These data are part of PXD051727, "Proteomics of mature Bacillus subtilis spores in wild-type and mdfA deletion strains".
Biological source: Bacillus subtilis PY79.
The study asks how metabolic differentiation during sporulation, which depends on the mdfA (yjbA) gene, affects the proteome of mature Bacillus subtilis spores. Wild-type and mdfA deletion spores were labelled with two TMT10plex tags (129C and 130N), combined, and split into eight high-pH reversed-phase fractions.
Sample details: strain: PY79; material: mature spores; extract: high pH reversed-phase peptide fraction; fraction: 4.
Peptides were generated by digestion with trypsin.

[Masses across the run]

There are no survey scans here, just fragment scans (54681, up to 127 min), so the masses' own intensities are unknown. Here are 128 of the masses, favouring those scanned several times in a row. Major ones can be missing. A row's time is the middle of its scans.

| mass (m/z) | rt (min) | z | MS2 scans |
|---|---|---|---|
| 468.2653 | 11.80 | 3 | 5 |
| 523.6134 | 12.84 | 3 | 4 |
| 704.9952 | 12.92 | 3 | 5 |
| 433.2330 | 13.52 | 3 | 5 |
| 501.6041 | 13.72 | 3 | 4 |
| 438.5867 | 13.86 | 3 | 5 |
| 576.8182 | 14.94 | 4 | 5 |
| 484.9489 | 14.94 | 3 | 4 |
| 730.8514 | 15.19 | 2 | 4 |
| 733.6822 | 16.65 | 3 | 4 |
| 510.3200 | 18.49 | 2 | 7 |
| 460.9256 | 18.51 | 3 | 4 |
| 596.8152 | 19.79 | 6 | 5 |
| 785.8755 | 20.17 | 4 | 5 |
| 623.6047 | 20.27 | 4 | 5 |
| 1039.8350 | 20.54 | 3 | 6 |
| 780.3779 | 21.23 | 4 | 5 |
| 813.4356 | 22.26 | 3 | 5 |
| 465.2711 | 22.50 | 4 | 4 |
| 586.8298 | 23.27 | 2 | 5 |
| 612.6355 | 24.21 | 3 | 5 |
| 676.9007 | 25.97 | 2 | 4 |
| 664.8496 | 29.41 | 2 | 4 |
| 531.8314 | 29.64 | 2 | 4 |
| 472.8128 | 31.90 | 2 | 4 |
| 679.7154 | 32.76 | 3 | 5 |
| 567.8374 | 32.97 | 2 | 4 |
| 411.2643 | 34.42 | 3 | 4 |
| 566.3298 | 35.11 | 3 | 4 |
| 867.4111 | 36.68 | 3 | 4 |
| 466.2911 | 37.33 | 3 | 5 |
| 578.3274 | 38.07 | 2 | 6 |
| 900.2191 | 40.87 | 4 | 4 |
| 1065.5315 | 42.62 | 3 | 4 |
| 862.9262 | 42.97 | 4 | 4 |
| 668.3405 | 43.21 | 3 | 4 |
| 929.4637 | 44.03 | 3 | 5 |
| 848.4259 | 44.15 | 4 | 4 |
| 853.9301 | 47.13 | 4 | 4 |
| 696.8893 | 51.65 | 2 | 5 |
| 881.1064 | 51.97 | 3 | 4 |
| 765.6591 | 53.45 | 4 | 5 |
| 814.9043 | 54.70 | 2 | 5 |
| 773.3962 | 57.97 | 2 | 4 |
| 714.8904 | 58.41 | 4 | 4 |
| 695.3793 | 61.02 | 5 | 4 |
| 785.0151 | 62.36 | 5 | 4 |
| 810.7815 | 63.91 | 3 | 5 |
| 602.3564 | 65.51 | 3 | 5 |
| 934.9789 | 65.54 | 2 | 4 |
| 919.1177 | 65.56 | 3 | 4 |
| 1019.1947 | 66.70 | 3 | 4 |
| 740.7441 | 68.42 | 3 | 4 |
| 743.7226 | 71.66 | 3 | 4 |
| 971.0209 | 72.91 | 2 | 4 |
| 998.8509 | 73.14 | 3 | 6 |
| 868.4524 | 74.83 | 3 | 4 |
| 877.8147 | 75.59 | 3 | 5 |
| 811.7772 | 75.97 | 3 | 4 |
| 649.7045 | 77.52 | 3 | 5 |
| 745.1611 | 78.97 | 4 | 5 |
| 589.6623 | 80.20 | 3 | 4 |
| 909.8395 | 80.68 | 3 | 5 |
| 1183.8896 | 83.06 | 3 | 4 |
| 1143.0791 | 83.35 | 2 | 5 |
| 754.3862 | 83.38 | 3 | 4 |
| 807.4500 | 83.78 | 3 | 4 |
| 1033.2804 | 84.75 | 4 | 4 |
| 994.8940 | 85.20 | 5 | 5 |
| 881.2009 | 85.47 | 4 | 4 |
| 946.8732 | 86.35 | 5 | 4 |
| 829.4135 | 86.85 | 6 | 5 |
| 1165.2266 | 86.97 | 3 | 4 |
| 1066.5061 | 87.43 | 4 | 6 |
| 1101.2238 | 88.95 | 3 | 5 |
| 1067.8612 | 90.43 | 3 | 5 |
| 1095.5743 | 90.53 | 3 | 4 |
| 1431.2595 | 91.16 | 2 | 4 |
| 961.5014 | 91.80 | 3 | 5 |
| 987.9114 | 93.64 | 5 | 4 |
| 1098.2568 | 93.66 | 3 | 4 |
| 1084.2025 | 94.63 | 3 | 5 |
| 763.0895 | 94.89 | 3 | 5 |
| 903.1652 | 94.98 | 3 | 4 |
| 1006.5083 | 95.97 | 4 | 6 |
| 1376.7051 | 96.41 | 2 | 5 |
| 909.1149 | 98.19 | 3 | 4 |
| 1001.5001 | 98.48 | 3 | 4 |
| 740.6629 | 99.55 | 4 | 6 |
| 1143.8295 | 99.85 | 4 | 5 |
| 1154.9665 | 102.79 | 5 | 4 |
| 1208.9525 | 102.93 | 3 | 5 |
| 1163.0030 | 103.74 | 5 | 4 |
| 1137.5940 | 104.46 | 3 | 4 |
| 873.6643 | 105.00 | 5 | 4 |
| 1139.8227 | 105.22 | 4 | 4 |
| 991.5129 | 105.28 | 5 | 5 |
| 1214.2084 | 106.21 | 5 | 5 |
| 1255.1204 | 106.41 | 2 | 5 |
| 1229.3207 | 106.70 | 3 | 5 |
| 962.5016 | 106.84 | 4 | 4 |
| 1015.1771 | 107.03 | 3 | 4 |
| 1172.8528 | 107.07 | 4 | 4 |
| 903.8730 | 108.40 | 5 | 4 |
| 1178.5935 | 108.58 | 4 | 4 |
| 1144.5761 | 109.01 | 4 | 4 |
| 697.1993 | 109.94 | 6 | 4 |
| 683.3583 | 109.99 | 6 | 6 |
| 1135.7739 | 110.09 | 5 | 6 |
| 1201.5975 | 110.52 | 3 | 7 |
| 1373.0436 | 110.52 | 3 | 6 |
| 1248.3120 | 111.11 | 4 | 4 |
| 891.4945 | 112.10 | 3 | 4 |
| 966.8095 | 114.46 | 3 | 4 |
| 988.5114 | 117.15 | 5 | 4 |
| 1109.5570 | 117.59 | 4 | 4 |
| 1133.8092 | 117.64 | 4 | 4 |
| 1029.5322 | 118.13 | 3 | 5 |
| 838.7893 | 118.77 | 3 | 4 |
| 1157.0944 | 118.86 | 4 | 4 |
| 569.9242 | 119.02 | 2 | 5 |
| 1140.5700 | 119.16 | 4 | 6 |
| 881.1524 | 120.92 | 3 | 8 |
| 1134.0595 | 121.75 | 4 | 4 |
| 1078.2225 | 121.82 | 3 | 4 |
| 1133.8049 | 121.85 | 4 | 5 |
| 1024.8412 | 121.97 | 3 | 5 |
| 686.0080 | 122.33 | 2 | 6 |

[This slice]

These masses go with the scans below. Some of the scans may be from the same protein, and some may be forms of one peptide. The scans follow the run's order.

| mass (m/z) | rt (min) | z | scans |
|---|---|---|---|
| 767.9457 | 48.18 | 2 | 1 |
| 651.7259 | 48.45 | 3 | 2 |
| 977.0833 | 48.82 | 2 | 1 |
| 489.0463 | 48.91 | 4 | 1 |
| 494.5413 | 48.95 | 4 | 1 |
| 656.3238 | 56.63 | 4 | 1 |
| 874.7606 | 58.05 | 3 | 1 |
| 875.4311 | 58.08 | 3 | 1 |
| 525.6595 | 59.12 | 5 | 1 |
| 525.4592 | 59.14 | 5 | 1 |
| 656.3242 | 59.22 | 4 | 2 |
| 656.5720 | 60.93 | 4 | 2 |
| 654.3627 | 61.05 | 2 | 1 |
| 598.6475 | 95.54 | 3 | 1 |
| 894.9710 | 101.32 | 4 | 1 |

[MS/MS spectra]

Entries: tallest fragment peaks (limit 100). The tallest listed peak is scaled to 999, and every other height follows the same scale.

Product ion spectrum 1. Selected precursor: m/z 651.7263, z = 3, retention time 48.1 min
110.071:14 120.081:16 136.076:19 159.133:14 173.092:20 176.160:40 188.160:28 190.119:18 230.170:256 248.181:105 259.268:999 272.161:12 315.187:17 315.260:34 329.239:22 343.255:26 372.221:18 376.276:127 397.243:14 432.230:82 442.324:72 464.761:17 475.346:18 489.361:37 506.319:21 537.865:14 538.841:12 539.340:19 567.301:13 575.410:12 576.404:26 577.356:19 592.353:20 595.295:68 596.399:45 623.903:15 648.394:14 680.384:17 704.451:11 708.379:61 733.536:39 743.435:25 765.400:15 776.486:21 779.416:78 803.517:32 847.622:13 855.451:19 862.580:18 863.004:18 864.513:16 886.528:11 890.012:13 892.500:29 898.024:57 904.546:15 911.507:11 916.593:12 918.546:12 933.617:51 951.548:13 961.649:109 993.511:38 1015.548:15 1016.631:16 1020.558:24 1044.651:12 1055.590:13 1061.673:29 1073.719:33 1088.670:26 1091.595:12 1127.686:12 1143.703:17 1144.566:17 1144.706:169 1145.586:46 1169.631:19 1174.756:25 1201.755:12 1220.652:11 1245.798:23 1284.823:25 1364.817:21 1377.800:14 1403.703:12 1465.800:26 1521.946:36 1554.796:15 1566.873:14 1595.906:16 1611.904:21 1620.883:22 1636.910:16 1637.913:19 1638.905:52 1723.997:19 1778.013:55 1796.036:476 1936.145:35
Fragment ions: y1 +K(+229.16) = 376.276 | y2 +K(+229.16) = 733.536 | y3 +E = 862.580 | y4 +A = 933.617 | y5 +Q = 1061.673 | y6 +L = 1174.756 | y7 +A = 1245.798 | y9 +YI = 1521.946 | b2 +(+229.16)-SD = 432.230 | b3 +Y = 595.295 | b4 +I = 708.379 | b5 +A = 779.416 | b6 +L = 892.500 | b7 +Q = 1020.558 | b8 +A = 1091.595 | y4-17 = 916.593 | y5-17 = 1044.651 | a3 = 567.301 | a4 = 680.384 | Y immonium = 136.076 | tag ion = 230.170
Proposed peptides:
- (+229.16)-SDYIALQAEK(+229.16)K(+229.16): confident
Protein: Spore coat protein B (cotB, P07789)

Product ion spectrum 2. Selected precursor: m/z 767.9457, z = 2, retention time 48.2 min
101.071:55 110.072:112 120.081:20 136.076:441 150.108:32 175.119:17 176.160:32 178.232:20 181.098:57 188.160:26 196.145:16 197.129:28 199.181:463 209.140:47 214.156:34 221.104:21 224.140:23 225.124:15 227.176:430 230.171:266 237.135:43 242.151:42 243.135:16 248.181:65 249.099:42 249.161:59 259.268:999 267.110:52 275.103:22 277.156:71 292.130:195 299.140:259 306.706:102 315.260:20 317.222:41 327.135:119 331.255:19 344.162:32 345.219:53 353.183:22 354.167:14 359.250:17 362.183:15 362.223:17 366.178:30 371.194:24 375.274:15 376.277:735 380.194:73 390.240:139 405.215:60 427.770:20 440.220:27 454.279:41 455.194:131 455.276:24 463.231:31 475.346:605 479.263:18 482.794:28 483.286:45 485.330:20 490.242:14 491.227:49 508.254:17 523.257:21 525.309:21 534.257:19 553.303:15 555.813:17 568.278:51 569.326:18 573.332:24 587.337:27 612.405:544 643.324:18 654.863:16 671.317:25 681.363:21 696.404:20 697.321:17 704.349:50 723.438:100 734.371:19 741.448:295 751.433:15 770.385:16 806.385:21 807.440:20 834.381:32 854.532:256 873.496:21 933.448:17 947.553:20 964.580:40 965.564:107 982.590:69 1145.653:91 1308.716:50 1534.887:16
Fragment ions: y1 +K(+229.16) = 376.277 | y2 +V = 475.346 | y3 +H = 612.405 | y4 +E = 741.448 | y5 +L = 854.532 | y5^2 = 427.770 | y6 +Q = 982.590 | y7 +Y = 1145.653 | y7^2 = 573.332 | y8 +Y = 1308.716 | y8^2 = 654.863 | b2 +II = 227.176 | b3 +Y = 390.240 | b4 +Y = 553.303 | b5 +Q = 681.363 | y1-17 = 359.250 | y4-18 = 723.438 | y6-18 = 964.580 | y6-17 = 965.564 | y6-18^2 = 482.794 | y6-17^2 = 483.286 | a2 = 199.181 | a4 = 525.309 | parent = 1534.887 | internal-HV-28 = 209.140 | internal-QL-28 = 214.156 | internal-LE-18 = 225.124 | internal-HV = 237.135 | internal-QL = 242.151 | internal-LE = 243.135 | internal-EH-18 = 249.099 | internal-IY-28 = 249.161 | internal-EH = 267.110 | internal-IY = 277.156 | internal-YQ = 292.130 | internal-YY-28 = 299.140 | internal-YY = 327.135 | internal-QLE-18 = 353.183 | internal-LEH-18 = 362.183 | internal-EHV = 366.178 | internal-QLE = 371.194 | internal-LEH = 380.194 | internal-YQL = 405.215 | internal-IYY = 440.220 | internal-YYQ = 455.194 | internal-LEHV = 479.263 | internal-QLEH = 508.254 | internal-YQLE = 534.257 | internal-IYYQ = 568.278 | Q immonium = 101.071 | H immonium = 110.072 | Y immonium = 136.076 | tag ion = 230.171
Proposed peptides:
- IIYYQLEHVK(+229.16): confident
Protein: Spore coat protein B (cotB, P07789)

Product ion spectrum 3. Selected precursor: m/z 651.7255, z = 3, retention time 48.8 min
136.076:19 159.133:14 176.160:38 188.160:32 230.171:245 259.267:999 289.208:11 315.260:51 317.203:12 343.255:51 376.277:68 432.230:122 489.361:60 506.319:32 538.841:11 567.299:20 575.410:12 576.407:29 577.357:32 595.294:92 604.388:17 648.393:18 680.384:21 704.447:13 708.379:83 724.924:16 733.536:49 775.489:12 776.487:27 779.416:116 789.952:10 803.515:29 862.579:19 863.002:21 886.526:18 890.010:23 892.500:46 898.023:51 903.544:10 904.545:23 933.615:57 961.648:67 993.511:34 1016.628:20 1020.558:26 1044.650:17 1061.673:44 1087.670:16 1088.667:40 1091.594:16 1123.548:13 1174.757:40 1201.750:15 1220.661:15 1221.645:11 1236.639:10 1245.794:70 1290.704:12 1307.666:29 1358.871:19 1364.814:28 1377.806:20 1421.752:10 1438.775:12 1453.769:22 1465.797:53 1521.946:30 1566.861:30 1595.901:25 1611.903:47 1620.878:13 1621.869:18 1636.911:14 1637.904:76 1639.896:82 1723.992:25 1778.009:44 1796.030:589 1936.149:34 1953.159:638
Same precursor as scan 1. Shared peaks include scan 1's y1, y2, y3, y4, y5, y6, y7 and y9.
Fragment ions: y1 +K(+229.16) = 376.277 | y2 +K(+229.16) = 733.536 | y3 +E = 862.579 | y4 +A = 933.615 | y5 +Q = 1061.673 | y6 +L = 1174.757 | y7 +A = 1245.794 | y8 +I = 1358.871 | y9 +Y = 1521.946 | b1 +(+229.16)-S = 317.203 | b2 +D = 432.230 | b3 +Y = 595.294 | b4 +I = 708.379 | b5 +A = 779.416 | b6 +L = 892.500 | b7 +Q = 1020.558 | b8 +A = 1091.594 | y5-17 = 1044.650 | a1 = 289.208 | a3 = 567.299 | a4 = 680.384 | parent = 1953.159 | Y immonium = 136.076 | tag ion = 230.171
Proposed peptides:
- (+229.16)-SDYIALQAEK(+229.16)K(+229.16): confident
Protein: Spore coat protein B (cotB, P07789)

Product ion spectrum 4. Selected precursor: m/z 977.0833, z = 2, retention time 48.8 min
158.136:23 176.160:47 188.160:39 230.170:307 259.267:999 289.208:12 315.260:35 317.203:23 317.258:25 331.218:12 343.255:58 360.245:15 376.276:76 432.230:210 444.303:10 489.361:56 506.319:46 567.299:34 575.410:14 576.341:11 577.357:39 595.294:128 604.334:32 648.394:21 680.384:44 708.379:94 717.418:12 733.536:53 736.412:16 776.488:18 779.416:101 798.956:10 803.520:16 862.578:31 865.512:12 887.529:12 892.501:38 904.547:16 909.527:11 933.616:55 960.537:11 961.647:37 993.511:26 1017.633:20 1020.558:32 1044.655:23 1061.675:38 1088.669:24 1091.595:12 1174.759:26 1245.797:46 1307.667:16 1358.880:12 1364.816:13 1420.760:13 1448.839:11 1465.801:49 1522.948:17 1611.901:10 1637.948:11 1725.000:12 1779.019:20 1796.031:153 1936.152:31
The same neutral mass as scan 3, in a different charge state and at about the same time. Recurring here: scan 3's y1, y2, y3, y4, y5, y6, y7 and y8.
Fragment ions: y1 +K(+229.16) = 376.276 | y2 +K(+229.16) = 733.536 | y3 +E = 862.578 | y4 +A = 933.616 | y5 +Q = 1061.675 | y6 +L = 1174.759 | y7 +A = 1245.797 | y8 +I = 1358.880 | b1 +(+229.16)-S = 317.203 | b2 +D = 432.230 | b3 +Y = 595.294 | b4 +I = 708.379 | b5 +A = 779.416 | b6 +L = 892.501 | b7 +Q = 1020.558 | b8 +A = 1091.595 | y5-17 = 1044.655 | a1 = 289.208 | a3 = 567.299 | a4 = 680.384 | tag ion = 230.170
Proposed peptides:
- (+229.16)-SDYIALQAEK(+229.16)K(+229.16): confident
Protein: Spore coat protein B (cotB, P07789)

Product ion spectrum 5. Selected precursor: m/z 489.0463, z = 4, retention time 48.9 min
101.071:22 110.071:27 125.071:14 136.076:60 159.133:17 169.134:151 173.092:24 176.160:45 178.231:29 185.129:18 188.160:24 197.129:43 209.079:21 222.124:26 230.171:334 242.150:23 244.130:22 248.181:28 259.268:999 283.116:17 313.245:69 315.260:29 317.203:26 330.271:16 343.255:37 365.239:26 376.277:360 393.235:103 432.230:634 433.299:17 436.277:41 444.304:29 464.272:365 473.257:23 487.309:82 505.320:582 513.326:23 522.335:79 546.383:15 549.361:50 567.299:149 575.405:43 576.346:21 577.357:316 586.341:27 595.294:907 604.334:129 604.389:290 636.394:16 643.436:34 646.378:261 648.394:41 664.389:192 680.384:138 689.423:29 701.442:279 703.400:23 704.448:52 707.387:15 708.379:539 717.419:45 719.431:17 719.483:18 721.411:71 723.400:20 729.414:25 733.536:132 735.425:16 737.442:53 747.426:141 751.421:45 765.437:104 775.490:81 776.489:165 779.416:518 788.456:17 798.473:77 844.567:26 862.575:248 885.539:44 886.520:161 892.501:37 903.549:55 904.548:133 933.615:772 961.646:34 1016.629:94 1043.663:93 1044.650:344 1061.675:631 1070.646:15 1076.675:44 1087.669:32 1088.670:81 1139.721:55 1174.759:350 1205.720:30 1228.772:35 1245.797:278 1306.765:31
Same neutral mass as scan 1, in a different charge state. Recurring here: scan 1's b6, y1, y2, y3, y4, y5, y6 and y7.
Fragment ions: y1 +K(+229.16) = 376.277 | y2 +K(+229.16) = 733.536 | y3 +E = 862.575 | y4 +A = 933.615 | y5 +Q = 1061.675 | y6 +L = 1174.759 | y7 +A = 1245.797 | b1 +(+229.16)-S = 317.203 | b2 +D = 432.230 | b3 +Y = 595.294 | b4 +I = 708.379 | b5 +A = 779.416 | b6 +L = 892.501 | y3-18 = 844.567 | y5-18 = 1043.663 | y5-17 = 1044.650 | y5-18^2 = 522.335 | y7-17 = 1228.772 | a3 = 567.299 | a4 = 680.384 | a5 = 751.421 | internal-IA = 185.129 | internal-LQ = 242.150 | internal-EK(+229.16) = 487.309 | Q immonium = 101.071 | Y immonium = 136.076 | tag ion = 230.171
Proposed peptides:
- (+229.16)-SDYIALQAEK(+229.16)K(+229.16): confident
Protein: Spore coat protein B (cotB, P07789)

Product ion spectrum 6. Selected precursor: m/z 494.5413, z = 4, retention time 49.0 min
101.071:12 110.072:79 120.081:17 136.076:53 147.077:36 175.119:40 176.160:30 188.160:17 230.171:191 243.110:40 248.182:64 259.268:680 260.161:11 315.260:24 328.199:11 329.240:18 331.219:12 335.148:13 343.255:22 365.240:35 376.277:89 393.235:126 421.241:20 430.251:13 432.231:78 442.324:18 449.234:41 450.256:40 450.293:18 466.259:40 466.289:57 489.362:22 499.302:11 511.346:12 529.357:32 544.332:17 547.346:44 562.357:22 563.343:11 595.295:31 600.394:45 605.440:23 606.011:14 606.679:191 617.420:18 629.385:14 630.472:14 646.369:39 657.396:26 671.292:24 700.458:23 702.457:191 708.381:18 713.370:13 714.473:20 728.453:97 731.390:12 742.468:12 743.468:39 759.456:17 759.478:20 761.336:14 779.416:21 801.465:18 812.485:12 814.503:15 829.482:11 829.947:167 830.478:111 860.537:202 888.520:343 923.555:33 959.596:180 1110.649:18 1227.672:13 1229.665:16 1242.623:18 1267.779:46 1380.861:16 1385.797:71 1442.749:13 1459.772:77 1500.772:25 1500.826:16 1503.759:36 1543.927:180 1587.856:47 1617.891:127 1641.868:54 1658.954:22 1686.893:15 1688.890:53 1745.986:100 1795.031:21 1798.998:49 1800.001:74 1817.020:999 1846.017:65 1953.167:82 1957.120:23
Fragment ions: y1 +K(+229.16) = 376.277 | y7 = 1267.779 | y8 +I = 1380.861 | y9 +Y = 1543.927 | y10 +D = 1658.954 | b2 +(+229.16)-SD = 432.231 | b3 +Y = 595.295 | b4 +I = 708.381 | b5 +A = 779.416 | b9 = 1242.623 | Q immonium = 101.071 | Y immonium = 136.076 | tag ion = 230.171
Proposed peptides:
- (+229.16)-SDYIALQAEK(+229.16)K(+229.16), carrying a sodium ion in place of a proton (+21.982 Da) at an undetermined site: possible
Protein: Spore coat protein B (cotB, P07789), if the peptide is right

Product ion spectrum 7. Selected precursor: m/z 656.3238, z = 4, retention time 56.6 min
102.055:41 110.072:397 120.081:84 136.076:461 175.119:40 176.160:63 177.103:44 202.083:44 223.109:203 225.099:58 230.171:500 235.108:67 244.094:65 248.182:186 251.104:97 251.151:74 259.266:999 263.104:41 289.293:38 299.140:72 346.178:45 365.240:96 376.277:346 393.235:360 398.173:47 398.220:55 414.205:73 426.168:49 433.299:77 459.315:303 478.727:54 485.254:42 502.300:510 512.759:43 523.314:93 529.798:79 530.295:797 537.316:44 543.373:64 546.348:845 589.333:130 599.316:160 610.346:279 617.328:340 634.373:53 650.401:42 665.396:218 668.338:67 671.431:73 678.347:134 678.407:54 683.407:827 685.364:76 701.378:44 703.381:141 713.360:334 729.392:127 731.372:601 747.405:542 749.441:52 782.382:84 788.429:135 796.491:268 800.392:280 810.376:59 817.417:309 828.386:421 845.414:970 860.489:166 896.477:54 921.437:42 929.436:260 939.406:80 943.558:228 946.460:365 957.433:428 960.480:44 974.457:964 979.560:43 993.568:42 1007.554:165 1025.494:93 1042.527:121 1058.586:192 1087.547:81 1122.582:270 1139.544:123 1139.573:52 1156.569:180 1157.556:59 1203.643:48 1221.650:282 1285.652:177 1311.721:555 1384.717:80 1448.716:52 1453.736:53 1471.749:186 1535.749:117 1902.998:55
Fragment ions: y1 +K(+229.16) = 376.277 | y2 +M(+15.99) = 523.314 | y3 +S = 610.346 | y4 +H = 747.405 | y5 +L = 860.489 | y6 +F = 1007.554 | b1 +(+229.16)-Y = 393.235 | b2 +H = 530.295 | b3 +S = 617.328 | b4 +N = 731.372 | b5 +N = 845.414 | b6 +E = 974.457 | b7 +I = 1087.547 | y2-64 = 459.315 | y3-64 = 546.348 | y4-64 = 683.407 | y4-18 = 729.392 | y5-64 = 796.491 | y6-64 = 943.558 | b3-18 = 599.316 | b4-18 = 713.360 | b5-17 = 828.386 | b5-18^2 = 414.205 | b6-17 = 957.433 | b6-18^2 = 478.727 | b8-18 = 1156.569 | b8-17 = 1157.556 | b13-17^2 = 929.436 | a1 = 365.240 | a2 = 502.300 | a3 = 589.333 | a4 = 703.381 | a5 = 817.417 | a6 = 946.460 | internal-SN = 202.083 | internal-SY-28 = 223.109 | internal-HS = 225.099 | internal-NE = 244.094 | internal-SY = 251.104 | internal-LH = 251.151 | internal-FLH = 398.220 | internal-FLHS = 485.254 | E immonium = 102.055 | H immonium = 110.072 | F immonium = 120.081 | Y immonium = 136.076 | tag ion = 230.171
Proposed peptides:
- (+229.16)-YHSNNEISYYNFLHSM(+15.99)K(+229.16) as its M+1 isotope: probable
Protein: Spore coat protein B (cotB, P07789)

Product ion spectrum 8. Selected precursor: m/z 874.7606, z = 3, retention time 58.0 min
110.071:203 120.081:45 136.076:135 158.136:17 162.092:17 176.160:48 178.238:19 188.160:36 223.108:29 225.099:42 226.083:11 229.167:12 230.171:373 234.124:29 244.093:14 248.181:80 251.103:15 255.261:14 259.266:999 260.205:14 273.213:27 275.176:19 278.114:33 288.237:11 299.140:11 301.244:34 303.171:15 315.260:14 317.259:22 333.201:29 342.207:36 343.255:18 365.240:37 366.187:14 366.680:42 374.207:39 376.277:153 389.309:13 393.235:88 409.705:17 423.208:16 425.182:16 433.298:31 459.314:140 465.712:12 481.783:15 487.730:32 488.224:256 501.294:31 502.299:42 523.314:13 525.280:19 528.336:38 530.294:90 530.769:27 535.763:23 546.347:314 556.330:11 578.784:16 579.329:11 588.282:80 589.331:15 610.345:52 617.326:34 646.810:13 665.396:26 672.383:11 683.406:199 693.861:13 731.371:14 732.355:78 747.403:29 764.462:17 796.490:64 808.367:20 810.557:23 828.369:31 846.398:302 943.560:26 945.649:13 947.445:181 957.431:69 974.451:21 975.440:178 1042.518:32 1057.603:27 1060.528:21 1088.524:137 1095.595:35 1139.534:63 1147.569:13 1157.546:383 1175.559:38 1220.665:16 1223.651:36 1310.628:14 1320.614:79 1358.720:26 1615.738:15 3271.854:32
Fragment ions: y1 +K(+229.16) = 376.277 | y2 +M(+15.99) = 523.314 | y3 +S = 610.345 | y4 +H = 747.403 | y4^2 = 374.207 | b1 +(+229.16)-Y = 393.235 | b2 +H = 530.294 | b3 +S = 617.326 | b4 +N = 731.371 | b4^2 = 366.187 | b5 +D = 846.398 | b6 +E = 975.440 | b6^2 = 488.224 | b7 +I = 1088.524 | b8 +S = 1175.559 | b8^2 = 588.282 | b11 +YYN = 1615.738 | b11^2 = 808.367 | y2-64 = 459.314 | y3-64 = 546.347 | y4-64 = 683.406 | y4-64^2 = 342.207 | y5-64 = 796.490 | y6-64 = 943.560 | y7-64 = 1057.603 | y8-64 = 1220.665 | b6-18 = 957.431 | b7-18^2 = 535.763 | b8-18 = 1157.546 | b9-18 = 1320.614 | a1 = 365.240 | a2 = 502.299 | a3 = 589.331 | a6 = 947.445 | a7 = 1060.528 | a8 = 1147.569 | internal-SY-28 = 223.108 | internal-HS = 225.099 | internal-SY = 251.103 | internal-YN = 278.114 | internal-YNF = 425.182 | H immonium = 110.071 | F immonium = 120.081 | Y immonium = 136.076 | tag ion = 230.171
Proposed peptides:
- (+229.16)-YHSNDEISYYNFLHSM(+15.99)K(+229.16): confident
Protein: Spore coat protein B (cotB, P07789) (or a close relative)

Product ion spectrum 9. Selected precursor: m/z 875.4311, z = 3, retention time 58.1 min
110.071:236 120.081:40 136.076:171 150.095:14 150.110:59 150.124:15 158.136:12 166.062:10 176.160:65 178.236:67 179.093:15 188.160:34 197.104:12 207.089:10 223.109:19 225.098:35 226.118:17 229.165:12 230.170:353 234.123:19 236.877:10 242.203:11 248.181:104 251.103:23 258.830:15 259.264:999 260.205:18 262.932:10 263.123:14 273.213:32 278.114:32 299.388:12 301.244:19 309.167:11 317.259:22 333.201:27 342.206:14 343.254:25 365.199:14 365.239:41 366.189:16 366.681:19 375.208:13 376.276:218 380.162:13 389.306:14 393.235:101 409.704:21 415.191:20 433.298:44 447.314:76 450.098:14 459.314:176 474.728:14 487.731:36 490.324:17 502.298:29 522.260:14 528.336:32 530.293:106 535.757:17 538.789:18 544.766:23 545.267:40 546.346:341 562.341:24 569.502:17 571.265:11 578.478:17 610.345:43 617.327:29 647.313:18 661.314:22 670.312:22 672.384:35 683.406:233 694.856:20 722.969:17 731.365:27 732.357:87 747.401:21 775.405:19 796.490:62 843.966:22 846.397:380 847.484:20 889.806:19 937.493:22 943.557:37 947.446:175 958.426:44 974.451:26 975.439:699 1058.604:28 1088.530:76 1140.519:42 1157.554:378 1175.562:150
Fragment ions: y1 +K(+229.16) = 376.276 | y3 +SM(+15.99) = 610.345 | y4 +H = 747.401 | b1 +(+229.16)-Y = 393.235 | b2 +H = 530.293 | b3 +S = 617.327 | b3^2 = 309.167 | b4 +N = 731.365 | b4^2 = 366.189 | b5 +D = 846.397 | b6 +E = 975.439 | b7 +I = 1088.530 | b7^2 = 544.766 | b8 +S = 1175.562 | y2-64 = 459.314 | y3-64 = 546.346 | y4-64 = 683.406 | y4-18^2 = 365.199 | y5-64 = 796.490 | y6-64 = 943.557 | b5-17^2 = 415.191 | b7-18^2 = 535.757 | b8-18 = 1157.554 | a1 = 365.239 | a2 = 502.298 | a6 = 947.446 | internal-HS-28 = 197.104 | internal-HS-18 = 207.089 | internal-SY-28 = 223.109 | internal-HS = 225.098 | internal-SY = 251.103 | internal-YN = 278.114 | H immonium = 110.071 | F immonium = 120.081 | Y immonium = 136.076 | tag ion = 230.170 | b7^2+i = 545.267
Proposed peptides:
- (+229.16)-YHSNDEISYYNFLHSM(+15.99)K(+229.16) as its M+2 isotope: confident
Protein: Spore coat protein B (cotB, P07789) (or a close relative)

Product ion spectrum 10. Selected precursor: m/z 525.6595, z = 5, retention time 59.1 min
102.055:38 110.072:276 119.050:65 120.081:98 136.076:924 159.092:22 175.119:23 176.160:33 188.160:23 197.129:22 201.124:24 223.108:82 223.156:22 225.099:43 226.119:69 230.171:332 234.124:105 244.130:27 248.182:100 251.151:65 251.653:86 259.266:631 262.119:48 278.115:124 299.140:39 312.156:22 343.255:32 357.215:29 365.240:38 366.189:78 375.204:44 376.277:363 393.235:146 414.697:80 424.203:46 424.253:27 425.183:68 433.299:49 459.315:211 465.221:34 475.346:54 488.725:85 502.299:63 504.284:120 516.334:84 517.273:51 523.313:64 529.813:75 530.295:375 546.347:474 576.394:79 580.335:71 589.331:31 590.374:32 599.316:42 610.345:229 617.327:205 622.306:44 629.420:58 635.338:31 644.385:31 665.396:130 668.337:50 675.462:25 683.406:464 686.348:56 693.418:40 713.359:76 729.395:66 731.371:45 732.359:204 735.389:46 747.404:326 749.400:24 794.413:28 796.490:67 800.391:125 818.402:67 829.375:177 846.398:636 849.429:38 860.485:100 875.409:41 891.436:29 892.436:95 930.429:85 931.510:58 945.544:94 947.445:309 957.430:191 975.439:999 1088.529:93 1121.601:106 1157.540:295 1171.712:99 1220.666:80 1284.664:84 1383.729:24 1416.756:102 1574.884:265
Fragment ions: y1 +K(+229.16) = 376.277 | y2 +M(+15.99) = 523.313 | y3 +S = 610.345 | y4 +H = 747.404 | y5 +L = 860.485 | y6^2 +F = 504.284 | y7 +N = 1121.601 | y8 +Y = 1284.664 | b1 +(+229.16)-Y = 393.235 | b2 +H = 530.295 | b3 +S = 617.327 | b4 +N = 731.371 | b4^2 = 366.189 | b5 +D = 846.398 | b6 +E = 975.439 | b7 +I = 1088.529 | y2-64 = 459.315 | y3-64 = 546.347 | y4-64 = 683.406 | y4-18 = 729.395 | y5-64 = 796.490 | y8-64 = 1220.666 | y9-64 = 1383.729 | b3-18 = 599.316 | b4-18 = 713.359 | b5-17 = 829.375 | b5-18^2 = 414.697 | b6-18 = 957.430 | b8-18 = 1157.540 | a1 = 365.240 | a2 = 502.299 | a3 = 589.331 | a5 = 818.402 | a6 = 947.445 | internal-IS = 201.124 | internal-LH-28 = 223.156 | internal-HS = 225.099 | internal-NF-28 = 234.124 | internal-LH = 251.151 | internal-NF = 262.119 | internal-YN = 278.115 | internal-NFL = 375.204 | internal-YNF = 425.183 | E immonium = 102.055 | H immonium = 110.072 | F immonium = 120.081 | Y immonium = 136.076 | tag ion = 230.171
Proposed peptides:
- (+229.16)-YHSNDEISYYNFLHSM(+15.99)K(+229.16) as its M+2 isotope: confident
Protein: Spore coat protein B (cotB, P07789) (or a close relative)

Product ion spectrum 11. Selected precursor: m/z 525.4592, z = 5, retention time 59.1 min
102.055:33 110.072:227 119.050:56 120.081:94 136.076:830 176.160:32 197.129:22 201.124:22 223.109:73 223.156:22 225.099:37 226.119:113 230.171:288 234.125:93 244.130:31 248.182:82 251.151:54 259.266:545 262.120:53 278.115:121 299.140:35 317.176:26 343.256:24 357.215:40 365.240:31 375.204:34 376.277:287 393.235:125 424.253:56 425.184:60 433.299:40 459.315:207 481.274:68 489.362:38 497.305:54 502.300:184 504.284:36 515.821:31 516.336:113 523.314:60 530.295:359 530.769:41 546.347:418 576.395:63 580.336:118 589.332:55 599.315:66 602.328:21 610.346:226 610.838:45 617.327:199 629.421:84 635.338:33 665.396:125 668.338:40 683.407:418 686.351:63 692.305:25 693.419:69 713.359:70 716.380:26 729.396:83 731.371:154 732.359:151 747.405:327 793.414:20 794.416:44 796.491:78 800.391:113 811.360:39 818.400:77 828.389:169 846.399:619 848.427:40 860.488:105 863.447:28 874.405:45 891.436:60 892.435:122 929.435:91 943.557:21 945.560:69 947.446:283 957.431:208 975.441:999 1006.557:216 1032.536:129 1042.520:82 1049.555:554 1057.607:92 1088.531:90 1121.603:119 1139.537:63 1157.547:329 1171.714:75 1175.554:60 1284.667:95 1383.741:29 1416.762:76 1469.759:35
Fragment ions: y1 +K(+229.16) = 376.277 | y2 +M(+15.99) = 523.314 | y3 +S = 610.346 | y4 +H = 747.405 | y5 +L = 860.488 | y6^2 +F = 504.284 | y7 +N = 1121.603 | y8 +Y = 1284.667 | b1 +(+229.16)-Y = 393.235 | b2 +H = 530.295 | b3 +S = 617.327 | b4 +N = 731.371 | b5 +D = 846.399 | b6 +E = 975.441 | b7 +I = 1088.531 | b8 +S = 1175.554 | y2-64 = 459.315 | y3-64 = 546.347 | y4-64 = 683.407 | y4-18 = 729.396 | y5-64 = 796.491 | y6-64 = 943.557 | y7-64 = 1057.607 | y9-64 = 1383.741 | b3-18 = 599.315 | b4-18 = 713.359 | b5-18 = 828.389 | b6-18 = 957.431 | b8-18 = 1157.547 | b13-18^2 = 929.435 | a1 = 365.240 | a2 = 502.300 | a3 = 589.332 | a5 = 818.400 | a6 = 947.446 | internal-IS = 201.124 | internal-LH-28 = 223.156 | internal-HS = 225.099 | internal-NF-28 = 234.125 | internal-LH = 251.151 | internal-NF = 262.120 | internal-YN = 278.115 | internal-NFL = 375.204 | internal-YNF = 425.184 | E immonium = 102.055 | H immonium = 110.072 | F immonium = 120.081 | Y immonium = 136.076 | tag ion = 230.171
Proposed peptides:
- (+229.16)-YHSNDEISYYNFLHSM(+15.99)K(+229.16) as its M+1 isotope: confident
Protein: Spore coat protein B (cotB, P07789) (or a close relative)

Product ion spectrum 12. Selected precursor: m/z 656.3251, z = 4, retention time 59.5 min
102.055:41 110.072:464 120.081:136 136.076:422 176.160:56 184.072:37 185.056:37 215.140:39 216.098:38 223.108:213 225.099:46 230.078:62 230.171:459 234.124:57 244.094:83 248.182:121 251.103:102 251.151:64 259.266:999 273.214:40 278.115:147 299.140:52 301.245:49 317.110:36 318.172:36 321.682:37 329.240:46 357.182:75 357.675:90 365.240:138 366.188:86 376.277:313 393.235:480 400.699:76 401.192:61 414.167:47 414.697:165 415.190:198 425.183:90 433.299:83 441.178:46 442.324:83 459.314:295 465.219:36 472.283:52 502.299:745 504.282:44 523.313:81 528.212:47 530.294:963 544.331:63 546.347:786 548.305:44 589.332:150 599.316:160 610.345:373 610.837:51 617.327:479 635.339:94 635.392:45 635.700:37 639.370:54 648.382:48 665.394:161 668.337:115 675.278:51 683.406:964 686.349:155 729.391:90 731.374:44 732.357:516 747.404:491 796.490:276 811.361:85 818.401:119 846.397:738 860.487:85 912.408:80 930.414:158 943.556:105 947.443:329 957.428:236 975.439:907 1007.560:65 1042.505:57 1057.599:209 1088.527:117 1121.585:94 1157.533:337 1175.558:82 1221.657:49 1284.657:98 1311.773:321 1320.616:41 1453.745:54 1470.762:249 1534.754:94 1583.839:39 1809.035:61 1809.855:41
Same neutral mass as scan 8, at another charge. Shared peaks include that scan's b5, b6, b7, b8, y1, y2, y3 and y4.
Fragment ions: y1 +K(+229.16) = 376.277 | y2 +M(+15.99) = 523.313 | y3 +S = 610.345 | y4 +H = 747.404 | y5 +L = 860.487 | y6 +F = 1007.560 | y6^2 = 504.282 | y8 +YN = 1284.657 | y10 +SY = 1534.754 | b1 +(+229.16)-Y = 393.235 | b2 +H = 530.294 | b3 +S = 617.327 | b4 +N = 731.374 | b4^2 = 366.188 | b5 +D = 846.397 | b6 +E = 975.439 | b7 +I = 1088.527 | b8 +S = 1175.558 | y2-64 = 459.314 | y3-64 = 546.347 | y4-64 = 683.406 | y4-18 = 729.391 | y5-64 = 796.490 | y6-64 = 943.556 | y6-64^2 = 472.283 | y7-64 = 1057.599 | y10-64 = 1470.762 | y11-64 = 1583.839 | b3-18 = 599.316 | b4-18^2 = 357.182 | b4-17^2 = 357.675 | b5-18^2 = 414.697 | b5-17^2 = 415.190 | b6-18 = 957.428 | b9-18 = 1320.616 | a1 = 365.240 | a2 = 502.299 | a3 = 589.332 | a5 = 818.401 | a6 = 947.443 | internal-SY-28 = 223.108 | internal-HS = 225.099 | internal-ND = 230.078 | internal-SY = 251.103 | internal-LH = 251.151 | internal-YN = 278.115 | internal-SND = 317.110 | internal-SYY = 414.167 | internal-YNF = 425.183 | internal-YYN = 441.178 | internal-SYYN = 528.212 | E immonium = 102.055 | H immonium = 110.072 | F immonium = 120.081 | Y immonium = 136.076 | tag ion = 230.171
Proposed peptides:
- (+229.16)-YHSNDEISYYNFLHSM(+15.99)K(+229.16): confident
Protein: Spore coat protein B (cotB, P07789) (or a close relative)

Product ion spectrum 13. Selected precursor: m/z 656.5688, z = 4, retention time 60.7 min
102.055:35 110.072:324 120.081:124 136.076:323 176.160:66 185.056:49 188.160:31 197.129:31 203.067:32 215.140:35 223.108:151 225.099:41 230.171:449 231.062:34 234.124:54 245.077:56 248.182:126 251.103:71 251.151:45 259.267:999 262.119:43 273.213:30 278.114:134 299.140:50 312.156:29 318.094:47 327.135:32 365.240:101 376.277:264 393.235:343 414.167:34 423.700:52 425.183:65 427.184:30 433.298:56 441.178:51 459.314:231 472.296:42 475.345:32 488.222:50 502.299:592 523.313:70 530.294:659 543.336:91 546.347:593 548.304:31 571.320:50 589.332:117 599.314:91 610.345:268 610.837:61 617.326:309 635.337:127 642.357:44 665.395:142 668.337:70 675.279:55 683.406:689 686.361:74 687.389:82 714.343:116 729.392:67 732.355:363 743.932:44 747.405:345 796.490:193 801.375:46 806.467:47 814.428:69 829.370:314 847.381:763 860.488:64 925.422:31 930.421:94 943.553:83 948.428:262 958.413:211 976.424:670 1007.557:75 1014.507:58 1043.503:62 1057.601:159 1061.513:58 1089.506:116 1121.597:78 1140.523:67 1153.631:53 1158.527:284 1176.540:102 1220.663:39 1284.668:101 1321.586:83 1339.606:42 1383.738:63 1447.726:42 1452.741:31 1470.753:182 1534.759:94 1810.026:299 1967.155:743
Fragment ions: y1 +K(+229.16) = 376.277 | y2 +M(+15.99) = 523.313 | y3 +S = 610.345 | y4 +H = 747.405 | y5 +L = 860.488 | y6 +F = 1007.557 | y7 +N = 1121.597 | y8 +Y = 1284.668 | y9 +Y = 1447.726 | y10 +S = 1534.759 | b1 +(+229.16)-Y = 393.235 | b2 +H = 530.294 | b3 +S = 617.326 | b4 +N(+0.98) = 732.355 | b5 +N(+0.98) = 847.381 | b6 +E = 976.424 | b7 +I = 1089.506 | b8 +S = 1176.540 | b9 +Y = 1339.606 | y2-64 = 459.314 | y3-64 = 546.347 | y4-64 = 683.406 | y4-18 = 729.392 | y5-64 = 796.490 | y6-64 = 943.553 | y7-64 = 1057.601 | y8-64 = 1220.663 | y9-64 = 1383.738 | y10-64 = 1470.753 | b3-18 = 599.314 | b4-18 = 714.343 | b5-18 = 829.370 | b6-18 = 958.413 | b8-18 = 1158.527 | b9-18 = 1321.586 | b13-17^2 = 930.421 | a1 = 365.240 | a2 = 502.299 | a3 = 589.332 | a6 = 948.428 | a7 = 1061.513 | internal-SN(+0.98)-18 = 185.056 | internal-SN(+0.98) = 203.067 | internal-SY-28 = 223.108 | internal-HS = 225.099 | internal-N(+0.98)N(+0.98) = 231.062 | internal-NF-28 = 234.124 | internal-N(+0.98)E = 245.077 | internal-SY = 251.103 | internal-LH = 251.151 | internal-NF = 262.119 | internal-YN = 278.114 | internal-YY-28 = 299.140 | internal-SN(+0.98)N(+0.98) = 318.094 | internal-YY = 327.135 | internal-SYY = 414.167 | internal-YNF = 425.183 | internal-YYN = 441.178 | E immonium = 102.055 | H immonium = 110.072 | F immonium = 120.081 | Y immonium = 136.076 | tag ion = 230.171
Proposed peptides:
- (+229.16)-YHSN(+0.98)N(+0.98)EISYYNFLHSM(+15.99)K(+229.16): confident
Protein: Spore coat protein B (cotB, P07789)

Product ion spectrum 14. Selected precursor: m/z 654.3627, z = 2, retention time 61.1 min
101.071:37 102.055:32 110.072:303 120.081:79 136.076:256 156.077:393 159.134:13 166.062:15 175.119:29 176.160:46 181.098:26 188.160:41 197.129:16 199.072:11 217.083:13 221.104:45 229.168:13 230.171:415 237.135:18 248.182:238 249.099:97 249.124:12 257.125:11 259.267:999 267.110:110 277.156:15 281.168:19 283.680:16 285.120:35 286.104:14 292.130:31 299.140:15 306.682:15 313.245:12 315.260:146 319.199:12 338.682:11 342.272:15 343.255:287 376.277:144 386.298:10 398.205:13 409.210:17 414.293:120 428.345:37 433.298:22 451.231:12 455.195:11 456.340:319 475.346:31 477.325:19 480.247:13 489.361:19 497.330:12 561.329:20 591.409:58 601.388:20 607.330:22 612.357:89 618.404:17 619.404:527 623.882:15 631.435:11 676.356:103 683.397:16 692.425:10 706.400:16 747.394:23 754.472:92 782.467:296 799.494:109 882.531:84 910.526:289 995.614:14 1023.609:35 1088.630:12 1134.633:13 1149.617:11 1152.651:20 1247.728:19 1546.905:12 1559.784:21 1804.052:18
Fragment ions: y1 +H = 156.077 | y2 +E = 285.120 | y3 +L = 398.205 | b1 +(+229.16)-I = 343.255 | b2 +I = 456.340 | b3 +Y = 619.404 | b4 +Y = 782.467 | b5 +Q = 910.526 | b6 +L = 1023.609 | b7 +E = 1152.651 | y2-18 = 267.110 | b3-18 = 601.388 | b7-18 = 1134.633 | a1 = 315.260 | a2 = 428.345 | a3 = 591.409 | a4 = 754.472 | a5 = 882.531 | a6 = 995.614 | internal-IY = 277.156 | internal-YQ = 292.130 | internal-YYQ = 455.195 | Q immonium = 101.071 | E immonium = 102.055 | H immonium = 110.072 | Y immonium = 136.076 | tag ion = 230.171
Proposed peptides:
- (+229.16)-IIYYQLEH: confident
Protein: Spore coat protein B (cotB, P07789)

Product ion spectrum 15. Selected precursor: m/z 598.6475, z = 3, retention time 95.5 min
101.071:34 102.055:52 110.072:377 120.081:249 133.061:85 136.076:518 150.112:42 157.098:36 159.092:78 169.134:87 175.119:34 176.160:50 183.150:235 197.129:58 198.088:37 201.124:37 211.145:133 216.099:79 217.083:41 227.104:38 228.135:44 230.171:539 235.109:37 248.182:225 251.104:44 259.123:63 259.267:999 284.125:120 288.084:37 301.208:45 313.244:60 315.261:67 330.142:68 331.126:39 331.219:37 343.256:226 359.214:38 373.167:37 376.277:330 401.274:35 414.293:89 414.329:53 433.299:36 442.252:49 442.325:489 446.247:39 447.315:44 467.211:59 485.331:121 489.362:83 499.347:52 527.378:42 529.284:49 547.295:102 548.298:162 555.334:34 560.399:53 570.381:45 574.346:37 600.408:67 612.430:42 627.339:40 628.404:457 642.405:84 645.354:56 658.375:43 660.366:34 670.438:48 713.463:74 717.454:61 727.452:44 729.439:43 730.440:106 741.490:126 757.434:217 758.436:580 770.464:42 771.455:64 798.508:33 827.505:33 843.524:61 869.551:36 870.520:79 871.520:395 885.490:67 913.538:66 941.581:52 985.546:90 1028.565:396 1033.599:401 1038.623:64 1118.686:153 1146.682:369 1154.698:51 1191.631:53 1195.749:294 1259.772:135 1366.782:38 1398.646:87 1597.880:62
Fragment ions: y1 +N = 133.061 | b1 +(+229.16)-L = 343.256 | b2 +V = 442.325 | b3 +W = 628.404 | b4 +L = 741.490 | b5 +G = 798.508 | b6 +D = 913.538 | b7 +D = 1028.565 | b8 +Y = 1191.631 | y2-18 = 216.099 | y2-17 = 217.083 | y3-18 = 330.142 | y3-17 = 331.126 | a1 = 315.261 | a2 = 414.329 | a3 = 600.408 | internal-GDD = 288.084 | Y immonium = 136.076 | W immonium = 159.092 | tag ion = 230.171
Proposed peptides:
- (+229.16)-LVWLGDDYAALNTN: confident
Protein: Spore coat protein B (cotB, P07789)

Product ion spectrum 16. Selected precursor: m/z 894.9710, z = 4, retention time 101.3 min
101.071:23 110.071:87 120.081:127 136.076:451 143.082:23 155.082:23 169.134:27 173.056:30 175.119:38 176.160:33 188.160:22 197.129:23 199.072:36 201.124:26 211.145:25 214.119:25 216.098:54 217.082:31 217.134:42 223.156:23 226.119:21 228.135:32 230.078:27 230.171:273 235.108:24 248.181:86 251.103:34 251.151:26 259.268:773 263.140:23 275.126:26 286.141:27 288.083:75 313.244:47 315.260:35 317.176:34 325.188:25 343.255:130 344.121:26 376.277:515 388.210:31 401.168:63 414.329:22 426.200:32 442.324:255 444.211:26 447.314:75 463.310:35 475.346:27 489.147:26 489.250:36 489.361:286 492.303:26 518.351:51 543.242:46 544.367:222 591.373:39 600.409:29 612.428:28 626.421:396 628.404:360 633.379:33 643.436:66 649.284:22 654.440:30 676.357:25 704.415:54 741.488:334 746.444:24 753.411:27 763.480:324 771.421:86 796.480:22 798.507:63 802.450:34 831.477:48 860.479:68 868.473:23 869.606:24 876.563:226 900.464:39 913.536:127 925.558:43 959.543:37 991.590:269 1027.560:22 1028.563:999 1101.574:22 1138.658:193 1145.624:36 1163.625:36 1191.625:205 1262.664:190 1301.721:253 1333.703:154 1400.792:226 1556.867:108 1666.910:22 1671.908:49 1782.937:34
Fragment ions: y1 +K(+229.16) = 376.277 | y2 +I = 489.361 | y3 +H = 626.421 | y4 +H = 763.480 | y5 +I = 876.563 | y6 +N(+0.98) = 991.590 | y7 +F = 1138.658 | y8 +Y = 1301.721 | y9 +V = 1400.792 | y12 +DGV = 1671.908 | b1 +(+229.16)-L = 343.255 | b2 +V = 442.324 | b3 +W = 628.404 | b4 +L = 741.488 | b5 +G = 798.507 | b6 +D = 913.536 | b7 +D = 1028.563 | b8 +Y = 1191.625 | b9 +A = 1262.664 | b10 +A = 1333.703 | y13-18 = 1782.937 | a1 = 315.260 | a2 = 414.329 | a3 = 600.409 | a8 = 1163.625 | internal-AA = 143.082 | internal-GD = 173.056 | internal-NT = 216.098 | internal-IH-28 = 223.156 | internal-LN = 228.135 | internal-YA = 235.108 | internal-IH = 251.151 | internal-VY = 263.140 | internal-HH = 275.126 | internal-LGD = 286.141 | internal-GDD = 288.083 | internal-IHH = 388.210 | internal-LGDD = 401.168 | H immonium = 110.071 | F immonium = 120.081 | Y immonium = 136.076 | tag ion = 230.171
Proposed peptides:
- (+229.16)-LVWLGDDYAALNTNEDGVVYFN(+0.98)IHHIK(+229.16) as its M+1 isotope: likely
Protein: Spore coat protein B (cotB, P07789), if the peptide is right

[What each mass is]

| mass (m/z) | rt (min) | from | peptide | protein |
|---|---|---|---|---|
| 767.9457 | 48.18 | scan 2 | IIYYQLEHVK(+229.16) | cotB |
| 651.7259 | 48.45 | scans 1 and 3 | (+229.16)-SDYIALQAEK(+229.16)K(+229.16) | cotB |
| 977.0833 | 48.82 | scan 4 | (+229.16)-SDYIALQAEK(+229.16)K(+229.16) | cotB |
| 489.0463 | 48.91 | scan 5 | (+229.16)-SDYIALQAEK(+229.16)K(+229.16) | cotB |
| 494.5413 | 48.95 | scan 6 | (+229.16)-SDYIALQAEK(+229.16)K(+229.16) + a sodium ion in place of a proton (+21.982 Da) (site open) (only a guess) | cotB, if the peptide is right |
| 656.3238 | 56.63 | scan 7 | (+229.16)-YHSNNEISYYNFLHSM(+15.99)K(+229.16) as its M+1 isotope | cotB |
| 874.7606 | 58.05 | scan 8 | (+229.16)-YHSNDEISYYNFLHSM(+15.99)K(+229.16) | cotB (or a close relative) |
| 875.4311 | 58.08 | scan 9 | (+229.16)-YHSNDEISYYNFLHSM(+15.99)K(+229.16) as its M+2 isotope | cotB (or a close relative) |
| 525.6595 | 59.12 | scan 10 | (+229.16)-YHSNDEISYYNFLHSM(+15.99)K(+229.16) as its M+2 isotope | cotB (or a close relative) |
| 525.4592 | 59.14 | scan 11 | (+229.16)-YHSNDEISYYNFLHSM(+15.99)K(+229.16) as its M+1 isotope | cotB (or a close relative) |
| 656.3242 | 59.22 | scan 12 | (+229.16)-YHSNDEISYYNFLHSM(+15.99)K(+229.16) | cotB (or a close relative) |
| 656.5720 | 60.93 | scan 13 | (+229.16)-YHSN(+0.98)N(+0.98)EISYYNFLHSM(+15.99)K(+229.16) | cotB |
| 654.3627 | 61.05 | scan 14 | (+229.16)-IIYYQLEH | cotB |
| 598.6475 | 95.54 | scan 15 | (+229.16)-LVWLGDDYAALNTN | cotB |
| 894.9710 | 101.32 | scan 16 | (+229.16)-LVWLGDDYAALNTNEDGVVYFN(+0.98)IHHIK(+229.16) as its M+1 isotope (uncertain) | cotB, if the peptide is right |

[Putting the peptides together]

- Scans 1, 2, 3, 4, 5, 7, 8, 9, 10, 11, 12, 13, 14 and 15: 6 peptides of Spore coat protein B (cotB, P07789). These scans cover residues 8-24, 47-67 and 117-130 of its 380 residues. 1 of the peptides could also come from a close relative. Scans 6 and 16 may belong here too.